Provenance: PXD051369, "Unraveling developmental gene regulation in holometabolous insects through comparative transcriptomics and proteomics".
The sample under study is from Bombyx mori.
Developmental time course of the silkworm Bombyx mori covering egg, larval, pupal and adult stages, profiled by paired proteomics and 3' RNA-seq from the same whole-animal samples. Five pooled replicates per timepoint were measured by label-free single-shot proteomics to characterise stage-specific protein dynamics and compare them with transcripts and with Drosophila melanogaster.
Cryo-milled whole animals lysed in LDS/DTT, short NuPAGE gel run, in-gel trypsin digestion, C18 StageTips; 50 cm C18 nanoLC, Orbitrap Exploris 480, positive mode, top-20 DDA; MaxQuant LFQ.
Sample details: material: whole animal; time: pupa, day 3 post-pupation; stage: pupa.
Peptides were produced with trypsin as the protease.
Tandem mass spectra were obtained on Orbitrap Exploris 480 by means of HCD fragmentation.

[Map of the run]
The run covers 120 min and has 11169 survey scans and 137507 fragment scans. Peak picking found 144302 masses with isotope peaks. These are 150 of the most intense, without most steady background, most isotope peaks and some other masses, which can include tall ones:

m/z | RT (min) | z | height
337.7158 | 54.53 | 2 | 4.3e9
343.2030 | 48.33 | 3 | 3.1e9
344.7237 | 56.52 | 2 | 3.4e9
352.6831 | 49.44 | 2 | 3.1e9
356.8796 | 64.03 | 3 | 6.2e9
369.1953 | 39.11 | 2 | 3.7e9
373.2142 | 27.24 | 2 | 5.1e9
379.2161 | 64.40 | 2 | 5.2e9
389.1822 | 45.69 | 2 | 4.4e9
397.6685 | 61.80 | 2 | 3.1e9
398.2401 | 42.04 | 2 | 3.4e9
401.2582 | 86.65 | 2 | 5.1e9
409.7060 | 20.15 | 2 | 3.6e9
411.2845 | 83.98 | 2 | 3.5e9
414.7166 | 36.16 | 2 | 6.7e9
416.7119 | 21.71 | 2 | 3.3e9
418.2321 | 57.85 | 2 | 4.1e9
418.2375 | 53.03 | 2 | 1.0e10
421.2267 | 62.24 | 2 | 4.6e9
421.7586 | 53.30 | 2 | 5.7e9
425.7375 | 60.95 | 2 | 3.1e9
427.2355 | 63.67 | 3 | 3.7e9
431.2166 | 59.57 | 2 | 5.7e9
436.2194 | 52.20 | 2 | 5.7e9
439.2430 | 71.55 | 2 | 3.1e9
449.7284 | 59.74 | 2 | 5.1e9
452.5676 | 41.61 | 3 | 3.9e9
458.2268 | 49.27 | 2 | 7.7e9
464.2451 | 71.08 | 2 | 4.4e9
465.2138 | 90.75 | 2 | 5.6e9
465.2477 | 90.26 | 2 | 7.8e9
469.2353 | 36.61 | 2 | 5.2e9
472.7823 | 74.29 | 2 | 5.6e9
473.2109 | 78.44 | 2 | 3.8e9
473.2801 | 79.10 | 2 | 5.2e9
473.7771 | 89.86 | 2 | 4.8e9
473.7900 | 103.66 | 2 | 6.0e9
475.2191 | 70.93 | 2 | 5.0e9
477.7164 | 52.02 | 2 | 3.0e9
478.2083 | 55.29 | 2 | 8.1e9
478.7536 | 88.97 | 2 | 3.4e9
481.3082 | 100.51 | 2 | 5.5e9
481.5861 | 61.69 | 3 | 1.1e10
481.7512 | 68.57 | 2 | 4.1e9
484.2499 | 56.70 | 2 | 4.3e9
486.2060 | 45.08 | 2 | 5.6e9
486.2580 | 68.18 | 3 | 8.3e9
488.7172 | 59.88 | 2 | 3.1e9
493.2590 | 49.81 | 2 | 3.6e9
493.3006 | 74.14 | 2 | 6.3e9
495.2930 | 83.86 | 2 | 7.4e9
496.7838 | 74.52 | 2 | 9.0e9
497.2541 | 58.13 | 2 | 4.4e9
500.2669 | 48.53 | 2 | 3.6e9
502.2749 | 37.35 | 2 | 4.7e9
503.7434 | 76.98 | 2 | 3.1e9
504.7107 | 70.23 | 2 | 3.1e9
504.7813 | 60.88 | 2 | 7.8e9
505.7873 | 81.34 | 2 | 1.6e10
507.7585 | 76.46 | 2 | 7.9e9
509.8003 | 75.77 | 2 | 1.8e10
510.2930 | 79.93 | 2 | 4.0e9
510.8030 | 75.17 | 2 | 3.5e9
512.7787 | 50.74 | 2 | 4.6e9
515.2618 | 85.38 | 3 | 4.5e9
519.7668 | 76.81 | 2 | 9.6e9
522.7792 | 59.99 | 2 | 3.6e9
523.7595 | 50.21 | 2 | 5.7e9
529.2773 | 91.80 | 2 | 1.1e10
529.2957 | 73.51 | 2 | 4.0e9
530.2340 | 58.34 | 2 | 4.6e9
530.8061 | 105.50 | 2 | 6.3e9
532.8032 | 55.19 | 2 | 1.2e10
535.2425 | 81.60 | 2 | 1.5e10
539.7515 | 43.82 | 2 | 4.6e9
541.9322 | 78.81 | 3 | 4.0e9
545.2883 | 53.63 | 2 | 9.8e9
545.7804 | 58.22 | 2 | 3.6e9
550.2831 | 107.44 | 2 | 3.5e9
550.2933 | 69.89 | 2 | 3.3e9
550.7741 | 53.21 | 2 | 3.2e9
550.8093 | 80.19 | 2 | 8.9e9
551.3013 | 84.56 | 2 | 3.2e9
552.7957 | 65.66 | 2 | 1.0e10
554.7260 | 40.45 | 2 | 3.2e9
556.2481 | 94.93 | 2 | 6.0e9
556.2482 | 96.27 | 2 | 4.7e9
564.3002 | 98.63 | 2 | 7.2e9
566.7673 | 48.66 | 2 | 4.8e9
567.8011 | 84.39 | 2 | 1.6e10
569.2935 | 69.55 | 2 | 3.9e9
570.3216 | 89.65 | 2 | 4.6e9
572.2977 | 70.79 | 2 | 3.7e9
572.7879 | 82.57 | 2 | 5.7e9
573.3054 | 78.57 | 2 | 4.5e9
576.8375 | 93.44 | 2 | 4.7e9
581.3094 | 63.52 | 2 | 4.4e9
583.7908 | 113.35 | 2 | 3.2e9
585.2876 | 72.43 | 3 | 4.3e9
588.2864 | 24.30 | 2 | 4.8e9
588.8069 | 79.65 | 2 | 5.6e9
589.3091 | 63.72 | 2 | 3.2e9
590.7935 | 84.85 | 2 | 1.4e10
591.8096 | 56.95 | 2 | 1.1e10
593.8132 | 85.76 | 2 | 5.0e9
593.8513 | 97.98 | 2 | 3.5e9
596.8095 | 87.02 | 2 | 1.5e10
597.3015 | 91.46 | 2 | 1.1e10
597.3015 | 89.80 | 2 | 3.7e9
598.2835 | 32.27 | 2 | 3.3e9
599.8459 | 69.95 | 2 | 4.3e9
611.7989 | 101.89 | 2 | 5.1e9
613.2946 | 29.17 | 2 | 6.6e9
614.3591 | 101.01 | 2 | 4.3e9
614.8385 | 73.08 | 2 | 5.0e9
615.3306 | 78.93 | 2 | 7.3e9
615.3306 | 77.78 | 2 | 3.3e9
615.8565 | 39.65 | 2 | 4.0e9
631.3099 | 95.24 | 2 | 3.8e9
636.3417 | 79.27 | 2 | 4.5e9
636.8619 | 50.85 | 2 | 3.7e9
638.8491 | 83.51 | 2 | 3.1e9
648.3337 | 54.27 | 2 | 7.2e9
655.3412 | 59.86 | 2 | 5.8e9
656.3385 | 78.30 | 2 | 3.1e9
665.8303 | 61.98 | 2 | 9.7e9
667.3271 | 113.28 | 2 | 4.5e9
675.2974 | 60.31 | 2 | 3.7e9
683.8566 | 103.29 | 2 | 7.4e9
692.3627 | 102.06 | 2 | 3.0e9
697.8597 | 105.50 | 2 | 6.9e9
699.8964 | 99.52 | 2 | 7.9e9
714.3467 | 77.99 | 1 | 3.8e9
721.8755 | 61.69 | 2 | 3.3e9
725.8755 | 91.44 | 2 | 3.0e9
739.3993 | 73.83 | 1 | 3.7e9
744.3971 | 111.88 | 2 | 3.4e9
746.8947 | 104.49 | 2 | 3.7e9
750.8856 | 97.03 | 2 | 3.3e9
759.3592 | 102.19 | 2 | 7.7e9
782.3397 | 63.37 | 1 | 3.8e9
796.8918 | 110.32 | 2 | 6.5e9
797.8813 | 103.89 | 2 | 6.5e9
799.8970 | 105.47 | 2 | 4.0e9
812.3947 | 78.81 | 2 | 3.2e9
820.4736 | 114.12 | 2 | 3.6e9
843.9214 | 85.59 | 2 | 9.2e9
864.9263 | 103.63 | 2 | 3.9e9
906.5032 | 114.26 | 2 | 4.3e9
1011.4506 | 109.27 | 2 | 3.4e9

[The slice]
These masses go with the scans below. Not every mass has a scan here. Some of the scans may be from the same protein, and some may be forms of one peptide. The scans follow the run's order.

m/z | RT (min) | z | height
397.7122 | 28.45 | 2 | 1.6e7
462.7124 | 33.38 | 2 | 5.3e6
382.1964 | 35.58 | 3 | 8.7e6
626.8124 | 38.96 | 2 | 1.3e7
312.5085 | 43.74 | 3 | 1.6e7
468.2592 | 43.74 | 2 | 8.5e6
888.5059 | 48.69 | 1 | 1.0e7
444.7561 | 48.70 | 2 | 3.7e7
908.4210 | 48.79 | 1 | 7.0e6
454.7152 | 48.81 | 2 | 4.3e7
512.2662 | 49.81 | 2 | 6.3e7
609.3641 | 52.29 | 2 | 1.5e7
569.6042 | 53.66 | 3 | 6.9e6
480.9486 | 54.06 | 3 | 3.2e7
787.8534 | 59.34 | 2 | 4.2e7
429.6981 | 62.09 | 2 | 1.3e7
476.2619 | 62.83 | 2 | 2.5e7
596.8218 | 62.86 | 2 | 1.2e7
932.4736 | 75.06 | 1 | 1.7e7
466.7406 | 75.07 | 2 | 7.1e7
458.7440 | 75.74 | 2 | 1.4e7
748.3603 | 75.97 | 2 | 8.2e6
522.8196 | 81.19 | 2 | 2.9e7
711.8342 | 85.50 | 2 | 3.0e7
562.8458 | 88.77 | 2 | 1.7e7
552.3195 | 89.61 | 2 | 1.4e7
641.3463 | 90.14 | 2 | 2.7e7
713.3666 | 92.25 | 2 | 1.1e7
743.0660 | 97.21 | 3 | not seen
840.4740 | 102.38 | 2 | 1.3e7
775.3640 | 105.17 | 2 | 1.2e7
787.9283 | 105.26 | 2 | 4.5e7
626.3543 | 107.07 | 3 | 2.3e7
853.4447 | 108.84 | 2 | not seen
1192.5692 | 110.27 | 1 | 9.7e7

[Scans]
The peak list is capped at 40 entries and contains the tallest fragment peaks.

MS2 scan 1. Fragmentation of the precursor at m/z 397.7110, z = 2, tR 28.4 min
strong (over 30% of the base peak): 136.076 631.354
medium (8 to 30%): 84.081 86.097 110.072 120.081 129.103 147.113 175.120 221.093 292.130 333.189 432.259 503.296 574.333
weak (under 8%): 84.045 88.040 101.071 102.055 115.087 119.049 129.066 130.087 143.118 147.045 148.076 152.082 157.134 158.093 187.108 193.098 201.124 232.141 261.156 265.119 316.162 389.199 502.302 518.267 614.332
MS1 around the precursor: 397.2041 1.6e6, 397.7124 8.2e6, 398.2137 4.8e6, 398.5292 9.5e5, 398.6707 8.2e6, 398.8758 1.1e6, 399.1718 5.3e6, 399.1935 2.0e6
Marked peaks: y1 +R at 175.120; y2 +G at 232.141; y3 +T at 333.189; y4 +V at 432.259; y5 +A at 503.296; y6 +A at 574.333; y7 +G at 631.354; b2 +YG at 221.093; b3 +A at 292.130; y1-NH3 at 158.093; y3-NH3 at 316.162; y7-NH3 at 614.332; a2 at 193.098; prec-NH3++ at 389.199; GA-CO internal at 101.071; GA internal at 129.066; VT internal at 201.124; imm Y at 136.076
Putative peptide: YGAAVTGR
Assignment confidence: very high
Source protein: Selenoprotein S (A0A8R2AHM9)

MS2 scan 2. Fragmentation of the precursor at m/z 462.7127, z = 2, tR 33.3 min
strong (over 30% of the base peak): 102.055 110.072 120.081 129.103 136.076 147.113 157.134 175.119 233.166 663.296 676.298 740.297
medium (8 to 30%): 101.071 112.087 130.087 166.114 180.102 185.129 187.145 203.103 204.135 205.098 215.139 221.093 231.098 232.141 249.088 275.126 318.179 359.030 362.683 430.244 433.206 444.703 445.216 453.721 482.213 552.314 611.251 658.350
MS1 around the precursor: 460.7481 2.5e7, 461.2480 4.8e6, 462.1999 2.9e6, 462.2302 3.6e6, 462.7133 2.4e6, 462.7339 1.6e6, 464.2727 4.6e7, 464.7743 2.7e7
Marked peaks: y1 +K at 147.113; y2 +G at 204.135; y4 +M[Oxidation]M at 482.213; y5 +E at 611.251; y6 +E at 740.297; b2 +AL at 185.129; y1-H2O at 129.103; y1-NH3 at 130.087; y6-CH4SO at 676.298; a2 at 157.134; imm E at 102.055
Putative peptide: ALEEM[Oxidation]MGK
Assignment confidence: low
Competing matches: ALEEMM[Oxidation]GK, low
Source protein: Major facilitator superfamily (MFS) profile domain-containing protein (A0A8R2GF67)

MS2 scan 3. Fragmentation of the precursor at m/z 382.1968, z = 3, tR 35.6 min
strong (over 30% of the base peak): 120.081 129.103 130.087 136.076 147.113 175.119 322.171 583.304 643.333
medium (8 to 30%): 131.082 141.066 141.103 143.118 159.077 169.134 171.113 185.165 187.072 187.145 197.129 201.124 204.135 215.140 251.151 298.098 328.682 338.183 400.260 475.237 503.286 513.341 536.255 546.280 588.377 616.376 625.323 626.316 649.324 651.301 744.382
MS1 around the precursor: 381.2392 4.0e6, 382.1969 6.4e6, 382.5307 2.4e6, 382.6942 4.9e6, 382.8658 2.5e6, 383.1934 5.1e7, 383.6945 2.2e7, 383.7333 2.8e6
Marked peaks: y1 +R at 175.119; y2 +Y at 338.183; y4 +AH at 546.280; y5 +P at 643.333; y5++ at 322.171; y6 +T at 744.382; b2 +TG at 159.077; b2-H2O at 141.066; a2 at 131.082; imm Y at 136.076
Putative peptide: TGELTPAHYR
Assignment confidence: very high
Source protein: procollagen-proline 4-dioxygenase (692683, Q53EK0)

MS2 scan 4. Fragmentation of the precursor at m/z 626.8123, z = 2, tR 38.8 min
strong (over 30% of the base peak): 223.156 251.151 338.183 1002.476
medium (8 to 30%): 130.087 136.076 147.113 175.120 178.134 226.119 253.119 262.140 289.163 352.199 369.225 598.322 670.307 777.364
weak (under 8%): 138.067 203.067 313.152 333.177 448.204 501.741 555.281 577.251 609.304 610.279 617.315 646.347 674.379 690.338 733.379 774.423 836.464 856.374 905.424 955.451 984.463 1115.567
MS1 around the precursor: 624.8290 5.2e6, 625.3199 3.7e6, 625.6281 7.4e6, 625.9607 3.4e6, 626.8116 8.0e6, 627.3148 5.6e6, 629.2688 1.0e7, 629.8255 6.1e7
Marked peaks: y1 +K at 147.113; y3 +GE at 333.177; y4 +D at 448.204; y5 +E at 577.251; y6 +L at 690.338; y7 +S at 777.364; y8 +Q at 905.424; y9 +P at 1002.476; y9++ at 501.741; y10 +L at 1115.567; b2 +HL at 251.151; y1-NH3 at 130.087; y9-H2O at 984.463; a2 at 223.156; PQ internal at 226.119; PQS internal at 313.152; PQSLE internal at 555.281; PQSLED internal at 670.307
Putative peptide: HLPQSLEDGEK
Assignment confidence: very high
Source protein: Major facilitator superfamily (MFS) profile domain-containing protein (A0A8R2GF67)

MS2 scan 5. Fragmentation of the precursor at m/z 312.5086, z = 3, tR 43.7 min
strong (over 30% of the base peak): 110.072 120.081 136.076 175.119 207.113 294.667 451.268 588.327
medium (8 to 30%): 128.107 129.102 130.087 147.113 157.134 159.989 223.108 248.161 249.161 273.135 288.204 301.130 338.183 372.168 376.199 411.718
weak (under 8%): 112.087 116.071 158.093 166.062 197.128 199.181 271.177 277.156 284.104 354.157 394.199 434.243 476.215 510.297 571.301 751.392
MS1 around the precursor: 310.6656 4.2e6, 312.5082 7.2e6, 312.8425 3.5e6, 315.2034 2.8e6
Marked peaks: y1 +R at 175.119; y2 +L at 288.204; y3 +Y at 451.268; y4 +H at 588.327; y4++ at 294.667; y5 +Y at 751.392; y5++ at 376.199; y6++ +A at 411.718; y1-NH3 at 158.093; y2-NH3 at 271.177; y3-NH3 at 434.243; y4-NH3 at 571.301; a2 at 157.134; YL-CO internal at 249.161; YH-CO internal at 273.135; YL internal at 277.156; YH internal at 301.130; AYH internal at 372.168; imm H at 110.072; imm R-NH3 at 112.087; imm Y at 136.076
Putative peptide: LAYHYLR
Assignment confidence: very high
Source protein: Signal recognition particle 54 kDa protein (SRP54, Q0N2R8)

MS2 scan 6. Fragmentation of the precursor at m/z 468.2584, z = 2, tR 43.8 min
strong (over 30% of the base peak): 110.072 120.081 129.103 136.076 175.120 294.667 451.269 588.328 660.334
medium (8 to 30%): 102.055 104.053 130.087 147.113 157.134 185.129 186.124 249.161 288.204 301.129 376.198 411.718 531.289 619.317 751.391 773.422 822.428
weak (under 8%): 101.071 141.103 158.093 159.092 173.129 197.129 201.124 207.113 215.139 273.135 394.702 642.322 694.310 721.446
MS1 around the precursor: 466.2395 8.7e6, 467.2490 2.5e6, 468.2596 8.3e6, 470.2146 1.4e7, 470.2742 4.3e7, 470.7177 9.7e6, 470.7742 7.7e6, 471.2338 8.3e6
The same neutral mass as scan 5, at another charge and at about the same time. The peaks in common include that scan's y1, y2, y3, y4, y4++, y5, y5++ and y6++.
Marked peaks: y1 +R at 175.120; y2 +L at 288.204; y3 +Y at 451.269; y4 +H at 588.328; y4++ at 294.667; y5 +Y at 751.391; y5++ at 376.198; y6 +A at 822.428; y6++ at 411.718; b2 +LA at 185.129; y1-NH3 at 158.093; a2 at 157.134; YH-CO internal at 273.135; YH internal at 301.129; imm H at 110.072; imm Y at 136.076
Putative peptide: LAYHYLR
Assignment confidence: very high
Source protein: Signal recognition particle 54 kDa protein (SRP54, Q0N2R8)

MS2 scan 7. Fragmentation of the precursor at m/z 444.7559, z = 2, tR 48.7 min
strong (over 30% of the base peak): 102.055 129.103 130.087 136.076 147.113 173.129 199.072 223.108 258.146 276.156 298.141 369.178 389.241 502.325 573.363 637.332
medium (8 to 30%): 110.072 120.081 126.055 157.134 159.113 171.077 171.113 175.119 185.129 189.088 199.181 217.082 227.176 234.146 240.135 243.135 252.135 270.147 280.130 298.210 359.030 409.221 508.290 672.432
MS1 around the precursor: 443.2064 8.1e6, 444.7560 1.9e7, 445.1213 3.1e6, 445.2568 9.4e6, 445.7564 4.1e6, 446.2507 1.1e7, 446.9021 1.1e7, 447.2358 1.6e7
Marked peaks: y1 +K at 147.113; y2 +E at 276.156; y3 +I at 389.241; y4 +I at 502.325; y5 +A at 573.363; y6 +V at 672.432; b2 +ES at 217.082; y1-H2O at 129.103; y1-NH3 at 130.087; y2-H2O at 258.146; b2-H2O at 199.072; b3-H2O at 298.141; b4-H2O at 369.178; a1 at 102.055; a2 at 189.088; AI-CO internal at 157.134; VA internal at 171.113; AI internal at 185.129; II-CO internal at 199.181; II internal at 227.176; IE internal at 243.135
Putative peptide: ESVAIIEK
Assignment confidence: very high
Source protein: Major facilitator superfamily (MFS) profile domain-containing protein (A0A8R2GF67)

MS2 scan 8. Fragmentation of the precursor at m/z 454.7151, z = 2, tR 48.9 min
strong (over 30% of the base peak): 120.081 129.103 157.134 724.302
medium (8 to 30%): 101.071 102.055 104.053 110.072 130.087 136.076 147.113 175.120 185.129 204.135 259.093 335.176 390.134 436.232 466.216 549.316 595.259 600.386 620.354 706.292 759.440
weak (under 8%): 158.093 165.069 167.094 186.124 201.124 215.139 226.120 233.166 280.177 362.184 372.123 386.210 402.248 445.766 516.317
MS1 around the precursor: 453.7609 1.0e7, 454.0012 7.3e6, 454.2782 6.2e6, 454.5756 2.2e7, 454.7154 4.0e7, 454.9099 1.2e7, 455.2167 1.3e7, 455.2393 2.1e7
Marked peaks: y1 +K at 147.113; y2 +G at 204.135; y3 +M at 335.176; y4 +M at 466.216; y5 +E at 595.259; y6 +E at 724.302; b2 +AL at 185.129; y1-H2O at 129.103; y1-NH3 at 130.087; y2-H2O at 186.124; y6-H2O at 706.292; a2 at 157.134; EE internal at 259.093; EEM-H2O internal at 372.123; EEM internal at 390.134; imm E at 102.055; imm M at 104.053
Putative peptide: ALEEMMGK
Assignment confidence: very high
Source protein: Major facilitator superfamily (MFS) profile domain-containing protein (A0A8R2GF67)

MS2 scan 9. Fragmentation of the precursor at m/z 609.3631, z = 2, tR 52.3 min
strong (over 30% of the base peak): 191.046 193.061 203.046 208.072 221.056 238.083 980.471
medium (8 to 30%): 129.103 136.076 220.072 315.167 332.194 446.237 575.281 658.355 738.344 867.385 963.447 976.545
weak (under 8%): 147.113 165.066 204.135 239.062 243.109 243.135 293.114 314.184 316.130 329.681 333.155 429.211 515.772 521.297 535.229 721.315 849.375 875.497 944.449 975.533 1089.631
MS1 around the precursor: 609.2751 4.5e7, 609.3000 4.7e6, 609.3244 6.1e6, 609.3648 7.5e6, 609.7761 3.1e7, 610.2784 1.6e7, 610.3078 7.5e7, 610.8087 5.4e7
Marked peaks: y8 at 875.497; y9 +T at 976.545; y10 +I at 1089.631
Putative peptide: KITTALQSLSR
Assignment confidence: high
Source protein: Signal recognition particle 54 kDa protein (SRP54, Q0N2R8)

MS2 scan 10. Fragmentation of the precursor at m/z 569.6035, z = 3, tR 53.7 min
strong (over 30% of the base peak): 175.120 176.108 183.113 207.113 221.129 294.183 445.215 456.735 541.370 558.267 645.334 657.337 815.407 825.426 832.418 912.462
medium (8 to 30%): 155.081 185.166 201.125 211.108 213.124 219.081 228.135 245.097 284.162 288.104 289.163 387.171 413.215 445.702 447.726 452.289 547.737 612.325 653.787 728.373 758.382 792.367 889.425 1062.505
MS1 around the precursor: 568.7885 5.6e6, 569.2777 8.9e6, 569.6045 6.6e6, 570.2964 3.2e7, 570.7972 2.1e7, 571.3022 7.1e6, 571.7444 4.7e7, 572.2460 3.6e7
Marked peaks: y1 +R at 175.120; y5 at 612.325; y7 +GY at 832.418; y9 +TE at 1062.505; y11++ +DE at 653.787; b3-H2O at 284.162
Putative peptide: TSLVDETEGYHVNSR
Assignment confidence: high
Source protein: Cytochrome P450 (CYP4G23, L0N4H7)
Probable co-eluting peptide: LNPGTVGYYR/2 at m/z 570.30, with b2 at 228.135; y4 at 558.267; y5 at 657.337; y7 at 815.407; y8 at 912.462

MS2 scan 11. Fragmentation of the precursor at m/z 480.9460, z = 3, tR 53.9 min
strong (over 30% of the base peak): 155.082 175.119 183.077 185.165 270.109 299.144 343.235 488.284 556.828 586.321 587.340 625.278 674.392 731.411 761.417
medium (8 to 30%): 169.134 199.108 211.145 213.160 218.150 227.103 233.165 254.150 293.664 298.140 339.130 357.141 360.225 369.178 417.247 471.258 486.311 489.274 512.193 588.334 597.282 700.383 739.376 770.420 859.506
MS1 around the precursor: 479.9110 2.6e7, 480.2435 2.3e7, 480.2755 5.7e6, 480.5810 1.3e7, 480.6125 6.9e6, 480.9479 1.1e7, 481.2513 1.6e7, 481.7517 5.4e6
Marked peaks: y3 +PVK at 343.235; y6 +PYQ at 731.411; y7 +K at 859.506; y10++ +PGV at 556.828; b2 +LV at 213.160; a2 at 185.165; PGV internal at 254.150; DPG internal at 270.109; VDPG internal at 369.178; VKPY internal at 488.284
Putative peptide: LVDPGVKPYQPVK as its M+1 isotope
Assignment confidence: moderate
Source protein: Signal recognition particle 54 kDa protein (SRP54, Q0N2R8), if the peptide is right

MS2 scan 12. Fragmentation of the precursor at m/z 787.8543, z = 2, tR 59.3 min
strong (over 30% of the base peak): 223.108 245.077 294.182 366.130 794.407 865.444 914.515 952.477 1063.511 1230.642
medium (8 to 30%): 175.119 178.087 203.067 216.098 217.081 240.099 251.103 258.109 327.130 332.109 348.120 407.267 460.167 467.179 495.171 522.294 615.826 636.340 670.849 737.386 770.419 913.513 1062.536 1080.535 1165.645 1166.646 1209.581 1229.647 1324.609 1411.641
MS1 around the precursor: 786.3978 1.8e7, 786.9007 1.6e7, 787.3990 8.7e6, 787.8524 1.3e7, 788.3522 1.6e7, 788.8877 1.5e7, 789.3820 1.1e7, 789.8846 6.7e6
Marked peaks: y2 +FK at 294.182; y3 +L at 407.267; y4 +D at 522.294; y5 +N at 636.340; y6 +T at 737.386; y7 +G at 794.407; y8 +A at 865.444; y9 +S at 952.477; y10 +Q at 1080.535; y11 +E at 1209.581; y12 +D at 1324.609; y13 +S at 1411.641; b2 +YS at 251.103; b3 +D at 366.130; b4 +E at 495.171; y10-H2O at 1062.536; y10-NH3 at 1063.511; b3-H2O at 348.120; a2 at 223.108; a4 at 467.179; SD internal at 203.067; QS internal at 216.098; DE-CO internal at 217.081; EQ-H2O internal at 240.099; DE internal at 245.077; EQ internal at 258.109; SDE internal at 332.109; SDEQ internal at 460.167
Putative peptide: YSDEQSAGTNDLFK
Assignment confidence: very high
Source protein: Major facilitator superfamily (MFS) profile domain-containing protein (A0A8R2GF67)

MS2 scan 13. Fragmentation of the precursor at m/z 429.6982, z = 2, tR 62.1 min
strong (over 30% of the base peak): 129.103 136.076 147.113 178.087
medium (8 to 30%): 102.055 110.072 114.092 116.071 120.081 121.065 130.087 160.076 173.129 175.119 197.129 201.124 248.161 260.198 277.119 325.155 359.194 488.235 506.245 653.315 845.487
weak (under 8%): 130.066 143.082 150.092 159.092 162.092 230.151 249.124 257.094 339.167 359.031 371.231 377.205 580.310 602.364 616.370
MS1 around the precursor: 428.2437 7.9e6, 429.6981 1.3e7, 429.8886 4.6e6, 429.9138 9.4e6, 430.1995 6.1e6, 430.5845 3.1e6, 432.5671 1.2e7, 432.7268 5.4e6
Marked peaks: -
Putative peptide: none found

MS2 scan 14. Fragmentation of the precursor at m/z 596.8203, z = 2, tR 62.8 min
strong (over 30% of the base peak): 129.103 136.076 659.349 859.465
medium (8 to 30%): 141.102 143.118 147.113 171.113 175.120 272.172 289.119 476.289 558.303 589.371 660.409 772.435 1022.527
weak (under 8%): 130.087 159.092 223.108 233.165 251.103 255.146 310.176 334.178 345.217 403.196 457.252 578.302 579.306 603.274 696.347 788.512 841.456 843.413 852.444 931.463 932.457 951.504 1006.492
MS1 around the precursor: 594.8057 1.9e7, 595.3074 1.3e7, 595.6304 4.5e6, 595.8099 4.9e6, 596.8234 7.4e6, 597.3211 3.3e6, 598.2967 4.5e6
Marked peaks: y1 +R at 175.120; y2 +P at 272.172; y4 +NA at 457.252; y5 +T at 558.303; y6 +T at 659.349; y7 +L at 772.435; y8 +S at 859.465; y9 +Y at 1022.527; b2 +GL at 171.113; b3 +Y at 334.178; y2-NH3 at 255.146; y8-H2O at 841.456; b4-H2O at 403.196; a2 at 143.118; YS-CO internal at 223.108; YS internal at 251.103; imm Y at 136.076
Putative peptide: GLYSLTTNAPR
Assignment confidence: very high
Source protein: Gem-associated protein 5 (A0A8R2DLY2)

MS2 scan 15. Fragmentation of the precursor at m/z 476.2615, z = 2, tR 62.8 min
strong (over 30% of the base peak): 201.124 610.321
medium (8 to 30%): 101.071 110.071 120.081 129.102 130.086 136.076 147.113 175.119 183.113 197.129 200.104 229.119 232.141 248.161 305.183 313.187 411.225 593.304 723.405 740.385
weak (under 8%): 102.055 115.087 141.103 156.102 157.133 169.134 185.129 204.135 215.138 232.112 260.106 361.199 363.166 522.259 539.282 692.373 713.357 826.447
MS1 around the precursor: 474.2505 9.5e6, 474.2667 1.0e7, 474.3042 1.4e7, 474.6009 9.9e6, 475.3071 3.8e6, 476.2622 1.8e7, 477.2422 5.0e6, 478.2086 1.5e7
Marked peaks: y1 +K at 147.113; y2 +T at 248.161; y3 +Y at 411.225; y4 +Q at 539.282; y5 +A at 610.321; y6 +I at 723.405; b2 +DL at 229.119; y1-H2O at 129.102; y1-NH3 at 130.086; y4-NH3 at 522.259; a2 at 201.124; IA-CO internal at 157.133; IA internal at 185.129; AQ internal at 200.104; IAQ internal at 313.187; AQY internal at 363.166; imm Q at 101.071; imm Y at 136.076
Putative peptide: DLIAQYTK
Assignment confidence: very high
Source protein: Signal recognition particle 54 kDa protein (SRP54, Q0N2R8)

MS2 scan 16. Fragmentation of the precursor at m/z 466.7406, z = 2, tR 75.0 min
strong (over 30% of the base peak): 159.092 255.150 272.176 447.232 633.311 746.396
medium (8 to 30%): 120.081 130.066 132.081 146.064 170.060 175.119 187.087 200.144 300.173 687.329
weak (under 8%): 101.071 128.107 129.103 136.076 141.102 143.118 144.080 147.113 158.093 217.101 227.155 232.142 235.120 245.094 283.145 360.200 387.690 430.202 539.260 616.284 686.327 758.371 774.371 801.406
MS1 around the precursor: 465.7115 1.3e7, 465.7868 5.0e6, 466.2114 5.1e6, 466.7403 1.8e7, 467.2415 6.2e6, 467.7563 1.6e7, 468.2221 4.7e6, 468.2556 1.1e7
Marked peaks: y1 +R at 175.119; y2 +G at 232.142; y3 +Q at 360.200; y4 +S at 447.232; y5 +W at 633.311; y6 +L at 746.396; b2 +WL at 300.173; b6 at 758.371; y1-NH3 at 158.093; y4-NH3 at 430.202; y5-NH3 at 616.284; a2 at 272.176; imm Q at 101.071; imm W at 159.092
Putative peptide: WLWSQGR
Assignment confidence: very high
Source protein: Major facilitator superfamily (MFS) profile domain-containing protein (A0A8R2GF67)

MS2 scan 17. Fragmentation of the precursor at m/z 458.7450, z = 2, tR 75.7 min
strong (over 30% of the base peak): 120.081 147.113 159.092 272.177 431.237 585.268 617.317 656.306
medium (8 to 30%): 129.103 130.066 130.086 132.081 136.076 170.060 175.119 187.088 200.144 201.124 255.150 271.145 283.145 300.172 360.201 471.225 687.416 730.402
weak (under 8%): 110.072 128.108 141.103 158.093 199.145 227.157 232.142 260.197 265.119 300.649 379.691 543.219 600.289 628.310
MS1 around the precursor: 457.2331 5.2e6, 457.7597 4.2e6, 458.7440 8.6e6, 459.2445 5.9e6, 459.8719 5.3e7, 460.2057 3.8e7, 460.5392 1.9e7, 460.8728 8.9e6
Marked peaks: y1 +R at 175.119; y2 +G at 232.142; y3 +Q at 360.201; y4 +A at 431.237; y5 +W at 617.317; y6 +L at 730.402; b2 +WL at 300.172; y1-NH3 at 158.093; y5-NH3 at 600.289; y5-NH3++ at 300.649; a2 at 272.177; imm W at 159.092
Putative peptide: WLWAQGR
Assignment confidence: very high
Source protein: a variant or close relative of Major facilitator superfamily (MFS) profile domain-containing protein (A0A8R2GF67)

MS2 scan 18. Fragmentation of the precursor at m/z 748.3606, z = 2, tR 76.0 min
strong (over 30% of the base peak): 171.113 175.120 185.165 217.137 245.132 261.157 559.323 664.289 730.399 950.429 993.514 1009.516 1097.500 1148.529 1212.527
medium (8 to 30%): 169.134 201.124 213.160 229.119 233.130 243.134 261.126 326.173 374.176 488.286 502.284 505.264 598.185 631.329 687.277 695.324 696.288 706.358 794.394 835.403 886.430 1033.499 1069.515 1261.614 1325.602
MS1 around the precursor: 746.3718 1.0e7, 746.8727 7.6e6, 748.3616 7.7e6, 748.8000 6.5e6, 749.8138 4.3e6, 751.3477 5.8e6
Marked peaks: y2 +NK at 261.157; y5 +GGL at 488.286; y6 +A at 559.323; y7 +M[Oxidation] at 706.358; y8 +E at 835.403; y9 +D at 950.429; y10 +F at 1097.500; y11 +D at 1212.527; y12 +I at 1325.602; b2 +AV at 171.113; y9-CH4SO at 886.430; y10-CH4SO at 1033.499; y11-CH4SO at 1148.529; y12-CH4SO at 1261.614
Putative peptide: AVIDFDEM[Oxidation]AGGLNK
Assignment confidence: very high
Source protein: Signal recognition particle 54 kDa protein (SRP54, Q0N2R8)

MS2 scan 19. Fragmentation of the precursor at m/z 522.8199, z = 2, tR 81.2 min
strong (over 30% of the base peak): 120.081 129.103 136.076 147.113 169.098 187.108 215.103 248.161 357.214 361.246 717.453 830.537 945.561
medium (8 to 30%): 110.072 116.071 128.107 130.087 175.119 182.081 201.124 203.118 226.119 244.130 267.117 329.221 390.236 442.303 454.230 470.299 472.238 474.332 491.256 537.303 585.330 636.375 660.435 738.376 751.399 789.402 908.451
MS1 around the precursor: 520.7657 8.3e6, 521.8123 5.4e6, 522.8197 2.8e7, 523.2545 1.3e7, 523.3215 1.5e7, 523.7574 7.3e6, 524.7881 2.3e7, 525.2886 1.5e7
Marked peaks: y1 +K at 147.113; y2 +T at 248.161; y3 +I at 361.246; y4 +I at 474.332; y6 +SV at 660.435; y7 +G at 717.453; y8 +I at 830.537; y9 +D at 945.561; b2 +VD at 215.103; b5 +IGS at 472.238; y1-H2O at 129.103; y1-NH3 at 130.087; b5-H2O at 454.230; a2 at 187.108; GSV-H2O internal at 226.119; GSV internal at 244.130; IGSV internal at 357.214
Putative peptide: VDIGSVIITK
Assignment confidence: very high
Source protein: Signal recognition particle 54 kDa protein (SRP54, Q0N2R8)
Probable co-eluting peptide: M[Oxidation]FDVFGSVK/2 at m/z 523.26, with y4 at 390.236; y5 at 537.303; y6 at 636.375; y7 at 751.399

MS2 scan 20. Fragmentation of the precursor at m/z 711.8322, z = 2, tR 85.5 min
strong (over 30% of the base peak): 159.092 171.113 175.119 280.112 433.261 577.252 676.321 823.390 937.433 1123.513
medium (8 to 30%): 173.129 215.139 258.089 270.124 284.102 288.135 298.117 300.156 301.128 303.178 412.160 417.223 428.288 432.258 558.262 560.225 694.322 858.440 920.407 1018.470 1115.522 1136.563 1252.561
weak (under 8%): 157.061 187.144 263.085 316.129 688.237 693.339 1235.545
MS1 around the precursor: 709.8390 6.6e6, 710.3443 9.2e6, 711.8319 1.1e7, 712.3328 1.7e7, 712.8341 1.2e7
Marked peaks: y1 +R at 175.119; y2 +Q at 303.178; y3 +N at 417.223; y4 +C[Carbamidomethyl] at 577.252; y5 +V at 676.321; y6 +F at 823.390; y7 +N at 937.433; y8 +W at 1123.513; y9 +E at 1252.561; b2 +GI at 171.113; b3 +E at 300.156; y4-NH3 at 560.225; y7-NH3 at 920.407; EW-CO internal at 288.135; EW-H2O internal at 298.117; WN internal at 301.128; EW internal at 316.129; imm W at 159.092
Putative peptide: GIEWNFVC[Carbamidomethyl]NQR
Assignment confidence: very high
Source protein: Major facilitator superfamily (MFS) profile domain-containing protein (A0A8R2GF67)
Probable co-eluting peptide: C[Carbamidomethyl]FPC[Carbamidomethyl]WDEPAIK/2 at m/z 711.82, with y4 at 428.288; y7 at 858.440; y8 at 1018.470; y9 at 1115.522

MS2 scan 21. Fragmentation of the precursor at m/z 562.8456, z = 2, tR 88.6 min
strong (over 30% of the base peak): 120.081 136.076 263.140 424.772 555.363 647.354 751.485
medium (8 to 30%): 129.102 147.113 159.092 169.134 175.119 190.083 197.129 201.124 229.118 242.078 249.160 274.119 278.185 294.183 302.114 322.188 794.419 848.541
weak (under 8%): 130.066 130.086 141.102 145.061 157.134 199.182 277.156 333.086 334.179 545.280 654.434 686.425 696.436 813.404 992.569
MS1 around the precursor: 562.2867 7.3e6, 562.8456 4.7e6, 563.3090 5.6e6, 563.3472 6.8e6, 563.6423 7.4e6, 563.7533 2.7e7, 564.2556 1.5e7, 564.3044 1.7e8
Marked peaks: y1 +R at 175.119; y5 at 555.363; y5++ at 278.185; y6 +V at 654.434; y7 +P at 751.485; y8 +P at 848.541; y8++ at 424.772; b2 +LY at 277.156; a2 at 249.160; PPV internal at 294.183; imm Y at 136.076
Putative peptide: LYPPVPVIAR
Assignment confidence: high
Source protein: Cytochrome P450 (CYP4G23, L0N4H7)

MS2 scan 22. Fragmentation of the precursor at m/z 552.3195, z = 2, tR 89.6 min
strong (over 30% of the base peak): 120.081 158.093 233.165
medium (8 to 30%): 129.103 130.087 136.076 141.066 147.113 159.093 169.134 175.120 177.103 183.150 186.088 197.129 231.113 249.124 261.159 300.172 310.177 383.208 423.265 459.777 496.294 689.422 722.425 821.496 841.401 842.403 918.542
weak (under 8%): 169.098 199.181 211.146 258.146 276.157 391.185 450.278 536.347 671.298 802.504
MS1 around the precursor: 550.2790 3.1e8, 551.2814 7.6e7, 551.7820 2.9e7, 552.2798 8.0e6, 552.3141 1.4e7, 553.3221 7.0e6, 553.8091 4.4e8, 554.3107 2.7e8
Marked peaks: y1 +K at 147.113; y2 +Y at 310.177; y3 +I at 423.265; y4 +I at 536.347; y5 +W at 722.425; y6 +V at 821.496; y7 +P at 918.542; y7++ at 459.777; b2 +NA at 186.088; y1-H2O at 129.103; y1-NH3 at 130.087; a2 at 158.093; PVW internal at 383.208; PVWI internal at 496.294; imm Y at 136.076; imm W at 159.093
Putative peptide: NAPVWIIYK
Assignment confidence: very high
Source protein: Cytochrome b5 heme-binding domain-containing protein (A0A8R1WHM9)

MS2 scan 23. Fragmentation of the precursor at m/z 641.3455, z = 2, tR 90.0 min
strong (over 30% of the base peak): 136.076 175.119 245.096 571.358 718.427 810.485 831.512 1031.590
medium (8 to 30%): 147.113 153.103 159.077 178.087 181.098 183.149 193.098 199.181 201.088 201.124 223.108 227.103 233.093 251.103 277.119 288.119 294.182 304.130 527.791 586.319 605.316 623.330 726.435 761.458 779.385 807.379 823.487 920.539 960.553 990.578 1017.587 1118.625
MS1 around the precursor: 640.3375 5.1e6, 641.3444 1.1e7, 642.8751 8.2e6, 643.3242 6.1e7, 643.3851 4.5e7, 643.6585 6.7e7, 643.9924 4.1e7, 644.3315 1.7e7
Marked peaks: y1 +R at 175.119; y5 at 571.358; y6 +F at 718.427; y7 +L at 831.512; y8 +E at 960.553; y9 +A at 1031.590; y10 +S at 1118.625; b2 +YS at 251.103; b2-H2O at 233.093; b3-H2O at 304.130; a2 at 223.108; SA internal at 159.077; AE internal at 201.088; TV internal at 201.124; SAE internal at 288.119; imm Y at 136.076
Putative peptide: YSAELFPTVVR
Assignment confidence: very high
Source protein: Major facilitator superfamily (MFS) profile domain-containing protein (A0A8R2GF67)
Probable co-eluting peptide: AFGRDPYPPPPPPPFLR/3 at m/z 641.01, with y6 at 726.435; b7 at 807.379; y7 at 823.487; y8 at 920.539; y9 at 1017.587

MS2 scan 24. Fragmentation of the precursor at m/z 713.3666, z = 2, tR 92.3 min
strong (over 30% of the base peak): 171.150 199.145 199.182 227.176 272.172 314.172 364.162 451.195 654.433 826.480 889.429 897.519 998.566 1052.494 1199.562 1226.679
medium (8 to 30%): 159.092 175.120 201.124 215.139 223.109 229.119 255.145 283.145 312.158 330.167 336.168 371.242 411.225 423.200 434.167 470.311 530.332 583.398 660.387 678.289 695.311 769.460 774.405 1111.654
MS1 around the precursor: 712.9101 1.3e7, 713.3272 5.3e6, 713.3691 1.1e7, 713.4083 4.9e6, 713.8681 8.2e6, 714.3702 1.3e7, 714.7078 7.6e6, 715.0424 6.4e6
Marked peaks: y5 at 530.332; y7 +ED at 774.405; y8 +D at 889.429; y9 +Y at 1052.494; y10 +F at 1199.562; b2 +LL at 227.176; a2 at 199.182
Putative peptide: LLFYDEDGNLVK
Assignment confidence: high
Source protein: Chitin-binding type-2 domain-containing protein (A0A8R1WNY8)
Probable co-eluting peptide: VVDLTAGDALVVPR/2 at m/z 712.91, with y1 at 175.120; b2 at 199.145; y2 at 272.172; b3 at 314.172; y3 at 371.242; y4 at 470.311; y5 at 583.398; y6 at 654.433; y7 at 769.460; y8 at 826.480; y9 at 897.519; y10 at 998.566; y11 at 1111.654; y12 at 1226.679

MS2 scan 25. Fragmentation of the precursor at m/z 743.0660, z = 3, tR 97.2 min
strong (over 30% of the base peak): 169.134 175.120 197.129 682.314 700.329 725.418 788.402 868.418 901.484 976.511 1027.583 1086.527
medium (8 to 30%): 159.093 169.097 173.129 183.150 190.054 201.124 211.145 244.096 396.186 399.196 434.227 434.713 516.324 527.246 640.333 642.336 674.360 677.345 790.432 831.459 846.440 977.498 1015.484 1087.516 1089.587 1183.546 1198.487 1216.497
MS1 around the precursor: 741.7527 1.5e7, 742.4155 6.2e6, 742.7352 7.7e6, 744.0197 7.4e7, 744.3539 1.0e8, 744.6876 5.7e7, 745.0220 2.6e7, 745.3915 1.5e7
Marked peaks: y7 at 831.459; y9 +PV at 1027.583; b7 at 700.329; b8++ +P at 399.196; b9 +A at 868.418; b9++ at 434.713; b10 +F at 1015.484; b11 +A at 1086.527; b19++ at 976.511; b7-H2O at 682.314; PVSNE internal at 527.246; PVSNEI internal at 640.333
Putative peptide: TSHSSSLPAFAIPVSNEIIQK as its M+1 isotope
Assignment confidence: high
Source protein: Chitin-binding type-2 domain-containing protein (A0A8R1WNY8)

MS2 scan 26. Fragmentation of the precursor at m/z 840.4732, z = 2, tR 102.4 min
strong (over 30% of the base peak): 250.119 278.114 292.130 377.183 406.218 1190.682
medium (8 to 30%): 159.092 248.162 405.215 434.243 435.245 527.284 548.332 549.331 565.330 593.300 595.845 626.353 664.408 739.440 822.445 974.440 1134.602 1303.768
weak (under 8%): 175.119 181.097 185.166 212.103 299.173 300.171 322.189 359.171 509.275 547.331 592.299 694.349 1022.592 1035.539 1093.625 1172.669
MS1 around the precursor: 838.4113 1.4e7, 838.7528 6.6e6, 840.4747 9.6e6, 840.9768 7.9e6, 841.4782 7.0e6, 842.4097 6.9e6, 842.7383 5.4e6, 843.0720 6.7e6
Marked peaks: y6 at 664.408; y10 at 1022.592; y11 +A at 1093.625; y12 +P at 1190.682; y12++ at 595.845; y13 +I at 1303.768; b2 +NY at 278.114; b3 +V at 377.183; y4-H2O at 434.243; y5-H2O at 547.331; y12-H2O at 1172.669; b3-H2O at 359.171; a2 at 250.119; PAGTTV internal at 527.284
Putative peptide: NYVIPAGTTVVIGTFK
Assignment confidence: high
Source protein: Cytochrome P450 (CYP4G23, L0N4H7)

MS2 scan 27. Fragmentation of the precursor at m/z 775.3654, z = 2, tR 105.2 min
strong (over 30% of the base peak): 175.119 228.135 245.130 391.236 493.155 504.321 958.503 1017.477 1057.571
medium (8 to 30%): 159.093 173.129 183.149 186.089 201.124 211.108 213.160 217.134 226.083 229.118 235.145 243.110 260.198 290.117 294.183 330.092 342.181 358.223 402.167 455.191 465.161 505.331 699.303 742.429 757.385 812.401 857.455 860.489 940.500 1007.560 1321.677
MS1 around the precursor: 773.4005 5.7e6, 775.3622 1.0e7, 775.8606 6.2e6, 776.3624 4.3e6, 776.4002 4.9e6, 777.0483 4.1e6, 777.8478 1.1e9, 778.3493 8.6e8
Marked peaks: y2 +LK at 260.198; y4 +PF at 504.321; y6 +TH at 742.429; y7 +D at 857.455; y8 +T at 958.503; y9 +V at 1057.571; b2 +C[Pyro-carbamidomethyl]W at 330.092; b3 +Y at 493.155; y8-H2O at 940.500; a3 at 465.161; TDTH internal at 455.191; imm W at 159.093
Putative peptide: C[Pyro-carbamidomethyl]WYVTDTHPFLK
Assignment confidence: moderate
Source protein: procollagen-proline 4-dioxygenase (692683, Q53EK0), if the peptide is right

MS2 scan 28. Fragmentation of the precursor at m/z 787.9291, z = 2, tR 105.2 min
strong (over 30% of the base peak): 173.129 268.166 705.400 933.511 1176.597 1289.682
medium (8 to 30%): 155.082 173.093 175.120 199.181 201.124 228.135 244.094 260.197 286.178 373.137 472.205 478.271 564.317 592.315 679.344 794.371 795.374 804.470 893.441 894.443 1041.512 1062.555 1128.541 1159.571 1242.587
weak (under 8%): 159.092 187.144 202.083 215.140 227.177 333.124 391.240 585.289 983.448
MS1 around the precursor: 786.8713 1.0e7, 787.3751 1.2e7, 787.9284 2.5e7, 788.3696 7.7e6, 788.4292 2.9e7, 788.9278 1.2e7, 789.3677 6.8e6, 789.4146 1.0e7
Marked peaks: y2 +LK at 260.197; y3 +M at 391.240; y4 +S at 478.271; y5 +N at 592.315; y6 +L at 705.400; y7 +V at 804.470; y8 +E at 933.511; y9 +E at 1062.555; y10 +N at 1176.597; y11 +I at 1289.682; b2 +AT at 173.093; b3 +I at 286.178; y10-NH3 at 1159.571; b2-H2O at 155.082; b3-H2O at 268.166; TI-CO internal at 187.144; II-CO internal at 199.181; NS internal at 202.083; TI internal at 215.140; II internal at 227.177; IN internal at 228.135; NE internal at 244.094; NSM internal at 333.124; NEE internal at 373.137; NEEV internal at 472.205
Putative peptide: ATIINEEVLNSMLK
Assignment confidence: very high
Source protein: Signal recognition particle 54 kDa protein (SRP54, Q0N2R8)

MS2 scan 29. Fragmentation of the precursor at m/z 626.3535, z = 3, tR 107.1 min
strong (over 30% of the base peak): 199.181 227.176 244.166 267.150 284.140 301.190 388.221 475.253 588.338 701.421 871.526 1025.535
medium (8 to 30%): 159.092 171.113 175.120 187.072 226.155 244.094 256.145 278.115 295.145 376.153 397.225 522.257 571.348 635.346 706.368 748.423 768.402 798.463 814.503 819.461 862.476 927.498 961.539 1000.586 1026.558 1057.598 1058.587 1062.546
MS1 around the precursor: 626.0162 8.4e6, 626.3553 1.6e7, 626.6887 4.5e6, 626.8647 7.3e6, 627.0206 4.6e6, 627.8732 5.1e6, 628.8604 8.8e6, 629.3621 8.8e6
Marked peaks: y2 +PK at 244.166; y3 +G at 301.190; y4 +S at 388.221; y5 +S at 475.253; y6 +I at 588.338; y7 +L at 701.421; y8 +L at 814.503; y9 +G at 871.526; y11 +GE at 1057.598; b2 +FF at 295.145; b5 +KPW at 706.368; b6 +L at 819.461; b9 +GEG at 1062.546; y2-H2O at 226.155; a2 at 267.150; LG internal at 171.113; GE internal at 187.072; LL-CO internal at 199.181; LL internal at 227.176; GEG internal at 244.094; PW-CO internal at 256.145; PW internal at 284.140; PWL internal at 397.225; imm W at 159.092
Putative peptide: FFKPWLGEGLLISSGPK as its M+1 isotope
Assignment confidence: very high
Source protein: Cytochrome P450 (CYP4G23, L0N4H7)

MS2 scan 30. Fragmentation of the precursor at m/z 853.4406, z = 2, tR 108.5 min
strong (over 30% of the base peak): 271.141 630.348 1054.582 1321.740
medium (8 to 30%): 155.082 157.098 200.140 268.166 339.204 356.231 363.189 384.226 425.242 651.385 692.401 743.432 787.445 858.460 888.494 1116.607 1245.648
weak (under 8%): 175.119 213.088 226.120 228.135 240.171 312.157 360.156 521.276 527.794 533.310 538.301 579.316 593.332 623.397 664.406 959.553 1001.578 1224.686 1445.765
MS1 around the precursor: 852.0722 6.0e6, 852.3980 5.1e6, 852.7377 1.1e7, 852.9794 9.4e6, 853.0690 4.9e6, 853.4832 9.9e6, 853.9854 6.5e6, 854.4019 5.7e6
Marked peaks: y1 +R at 175.119; y8 at 787.445; y9 +T at 888.494; y10 +L at 1001.578; y11 +D at 1116.607; y12 +E at 1245.648; y14 +SL at 1445.765
Putative peptide: YPSLEDLTGAAQALTR
Assignment confidence: high
Source protein: procollagen-proline 4-dioxygenase (692683, Q53EK0)
Probable co-eluting peptide: GVNLPGIPVDLPAVSEK/2 at m/z 852.98, with b2 at 157.098; b3 at 271.141; y3 at 363.189; b4 at 384.226; b6 at 538.301; y6 at 630.348; b7 at 651.385; y7 at 743.432; y8 at 858.460; y10 at 1054.582; y12 at 1224.686; y13 at 1321.740

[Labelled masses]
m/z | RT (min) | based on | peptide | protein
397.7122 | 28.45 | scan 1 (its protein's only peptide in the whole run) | YGAAVTGR | Selenoprotein S (A0A8R2AHM9) (rests on one peptide)
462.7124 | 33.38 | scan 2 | ALEEM[Oxidation]MGK (site uncertain) | Major facilitator superfamily (MFS) profile domain-containing protein (A0A8R2GF67)
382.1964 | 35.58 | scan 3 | TGELTPAHYR | procollagen-proline 4-dioxygenase (Q53EK0)
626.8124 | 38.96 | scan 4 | HLPQSLEDGEK | Major facilitator superfamily (MFS) profile domain-containing protein (A0A8R2GF67)
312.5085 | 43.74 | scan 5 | LAYHYLR | SRP54
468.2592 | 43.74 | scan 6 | LAYHYLR | SRP54
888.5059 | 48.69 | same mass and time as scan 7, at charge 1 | ESVAIIEK | Major facilitator superfamily (MFS) profile domain-containing protein (A0A8R2GF67)
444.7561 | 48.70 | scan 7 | ESVAIIEK | Major facilitator superfamily (MFS) profile domain-containing protein (A0A8R2GF67)
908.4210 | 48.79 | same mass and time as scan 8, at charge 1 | ALEEMMGK | Major facilitator superfamily (MFS) profile domain-containing protein (A0A8R2GF67)
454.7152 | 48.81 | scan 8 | ALEEMMGK | Major facilitator superfamily (MFS) profile domain-containing protein (A0A8R2GF67)
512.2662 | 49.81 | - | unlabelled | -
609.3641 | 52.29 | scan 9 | KITTALQSLSR | SRP54
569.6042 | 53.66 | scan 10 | TSLVDETEGYHVNSR | CYP4G23
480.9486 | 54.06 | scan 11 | LVDPGVKPYQPVK as its M+1 isotope (uncertain) | SRP54, if the peptide is right
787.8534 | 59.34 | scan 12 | YSDEQSAGTNDLFK | Major facilitator superfamily (MFS) profile domain-containing protein (A0A8R2GF67)
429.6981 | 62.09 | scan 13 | unlabelled | -
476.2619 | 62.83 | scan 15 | DLIAQYTK | SRP54
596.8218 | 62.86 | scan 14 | GLYSLTTNAPR | Gem-associated protein 5 (A0A8R2DLY2)
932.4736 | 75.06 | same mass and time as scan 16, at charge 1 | WLWSQGR | Major facilitator superfamily (MFS) profile domain-containing protein (A0A8R2GF67)
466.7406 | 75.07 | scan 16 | WLWSQGR | Major facilitator superfamily (MFS) profile domain-containing protein (A0A8R2GF67)
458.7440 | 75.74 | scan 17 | WLWAQGR | a variant or close relative of Major facilitator superfamily (MFS) profile domain-containing protein (A0A8R2GF67)
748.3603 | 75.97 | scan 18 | AVIDFDEM[Oxidation]AGGLNK | SRP54
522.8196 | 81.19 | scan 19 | VDIGSVIITK | SRP54
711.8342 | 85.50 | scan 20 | GIEWNFVC[Carbamidomethyl]NQR | Major facilitator superfamily (MFS) profile domain-containing protein (A0A8R2GF67)
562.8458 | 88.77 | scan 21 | LYPPVPVIAR | CYP4G23
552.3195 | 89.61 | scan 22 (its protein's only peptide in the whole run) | NAPVWIIYK | Cytochrome b5 heme-binding domain-containing protein (A0A8R1WHM9) (rests on one peptide)
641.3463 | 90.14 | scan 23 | YSAELFPTVVR | Major facilitator superfamily (MFS) profile domain-containing protein (A0A8R2GF67)
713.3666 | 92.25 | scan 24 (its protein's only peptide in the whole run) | LLFYDEDGNLVK | Chitin-binding type-2 domain-containing protein (A0A8R1WNY8) (rests on one peptide)
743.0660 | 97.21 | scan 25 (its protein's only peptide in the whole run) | TSHSSSLPAFAIPVSNEIIQK as its M+1 isotope | Chitin-binding type-2 domain-containing protein (A0A8R1WNY8) (rests on one peptide)
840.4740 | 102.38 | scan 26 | NYVIPAGTTVVIGTFK | CYP4G23
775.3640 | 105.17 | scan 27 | C[Pyro-carbamidomethyl]WYVTDTHPFLK (uncertain) | procollagen-proline 4-dioxygenase (Q53EK0), if the peptide is right
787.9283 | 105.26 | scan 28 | ATIINEEVLNSMLK | SRP54
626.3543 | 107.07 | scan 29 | FFKPWLGEGLLISSGPK as its M+1 isotope | CYP4G23
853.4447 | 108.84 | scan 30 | YPSLEDLTGAAQALTR | procollagen-proline 4-dioxygenase (Q53EK0)
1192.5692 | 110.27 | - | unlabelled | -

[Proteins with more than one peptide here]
- Scans 2, 4, 7, 8, 12, 16, 17, 20 and 23: 8 peptides of Major facilitator superfamily (MFS) profile domain-containing protein (A0A8R2GF67) or of its close relatives.
- Scans 3 and 30: 2 peptides of procollagen-proline 4-dioxygenase (692683, Q53EK0). These scans cover residues 122-137 and 372-381 of its 550 residues. Scan 27 may belong here too.
- Scans 5, 6, 9, 15, 18, 19 and 28: 6 peptides of Signal recognition particle 54 kDa protein (SRP54, Q0N2R8). These scans cover residues 9-33, 58-71, 121-127, 240-249 and 419-426 of its 501 residues. Scan 11 may belong here too.
- Scans 10, 21, 26 and 29: 4 peptides of Cytochrome P450 (CYP4G23, L0N4H7). These scans cover residues 2-16, 122-138, 422-431 and 443-458 of its 562 residues.
- Scans 24 and 25: 2 peptides of Chitin-binding type-2 domain-containing protein (A0A8R1WNY8). These scans cover residues 27-38 and 71-91 of its 410 residues.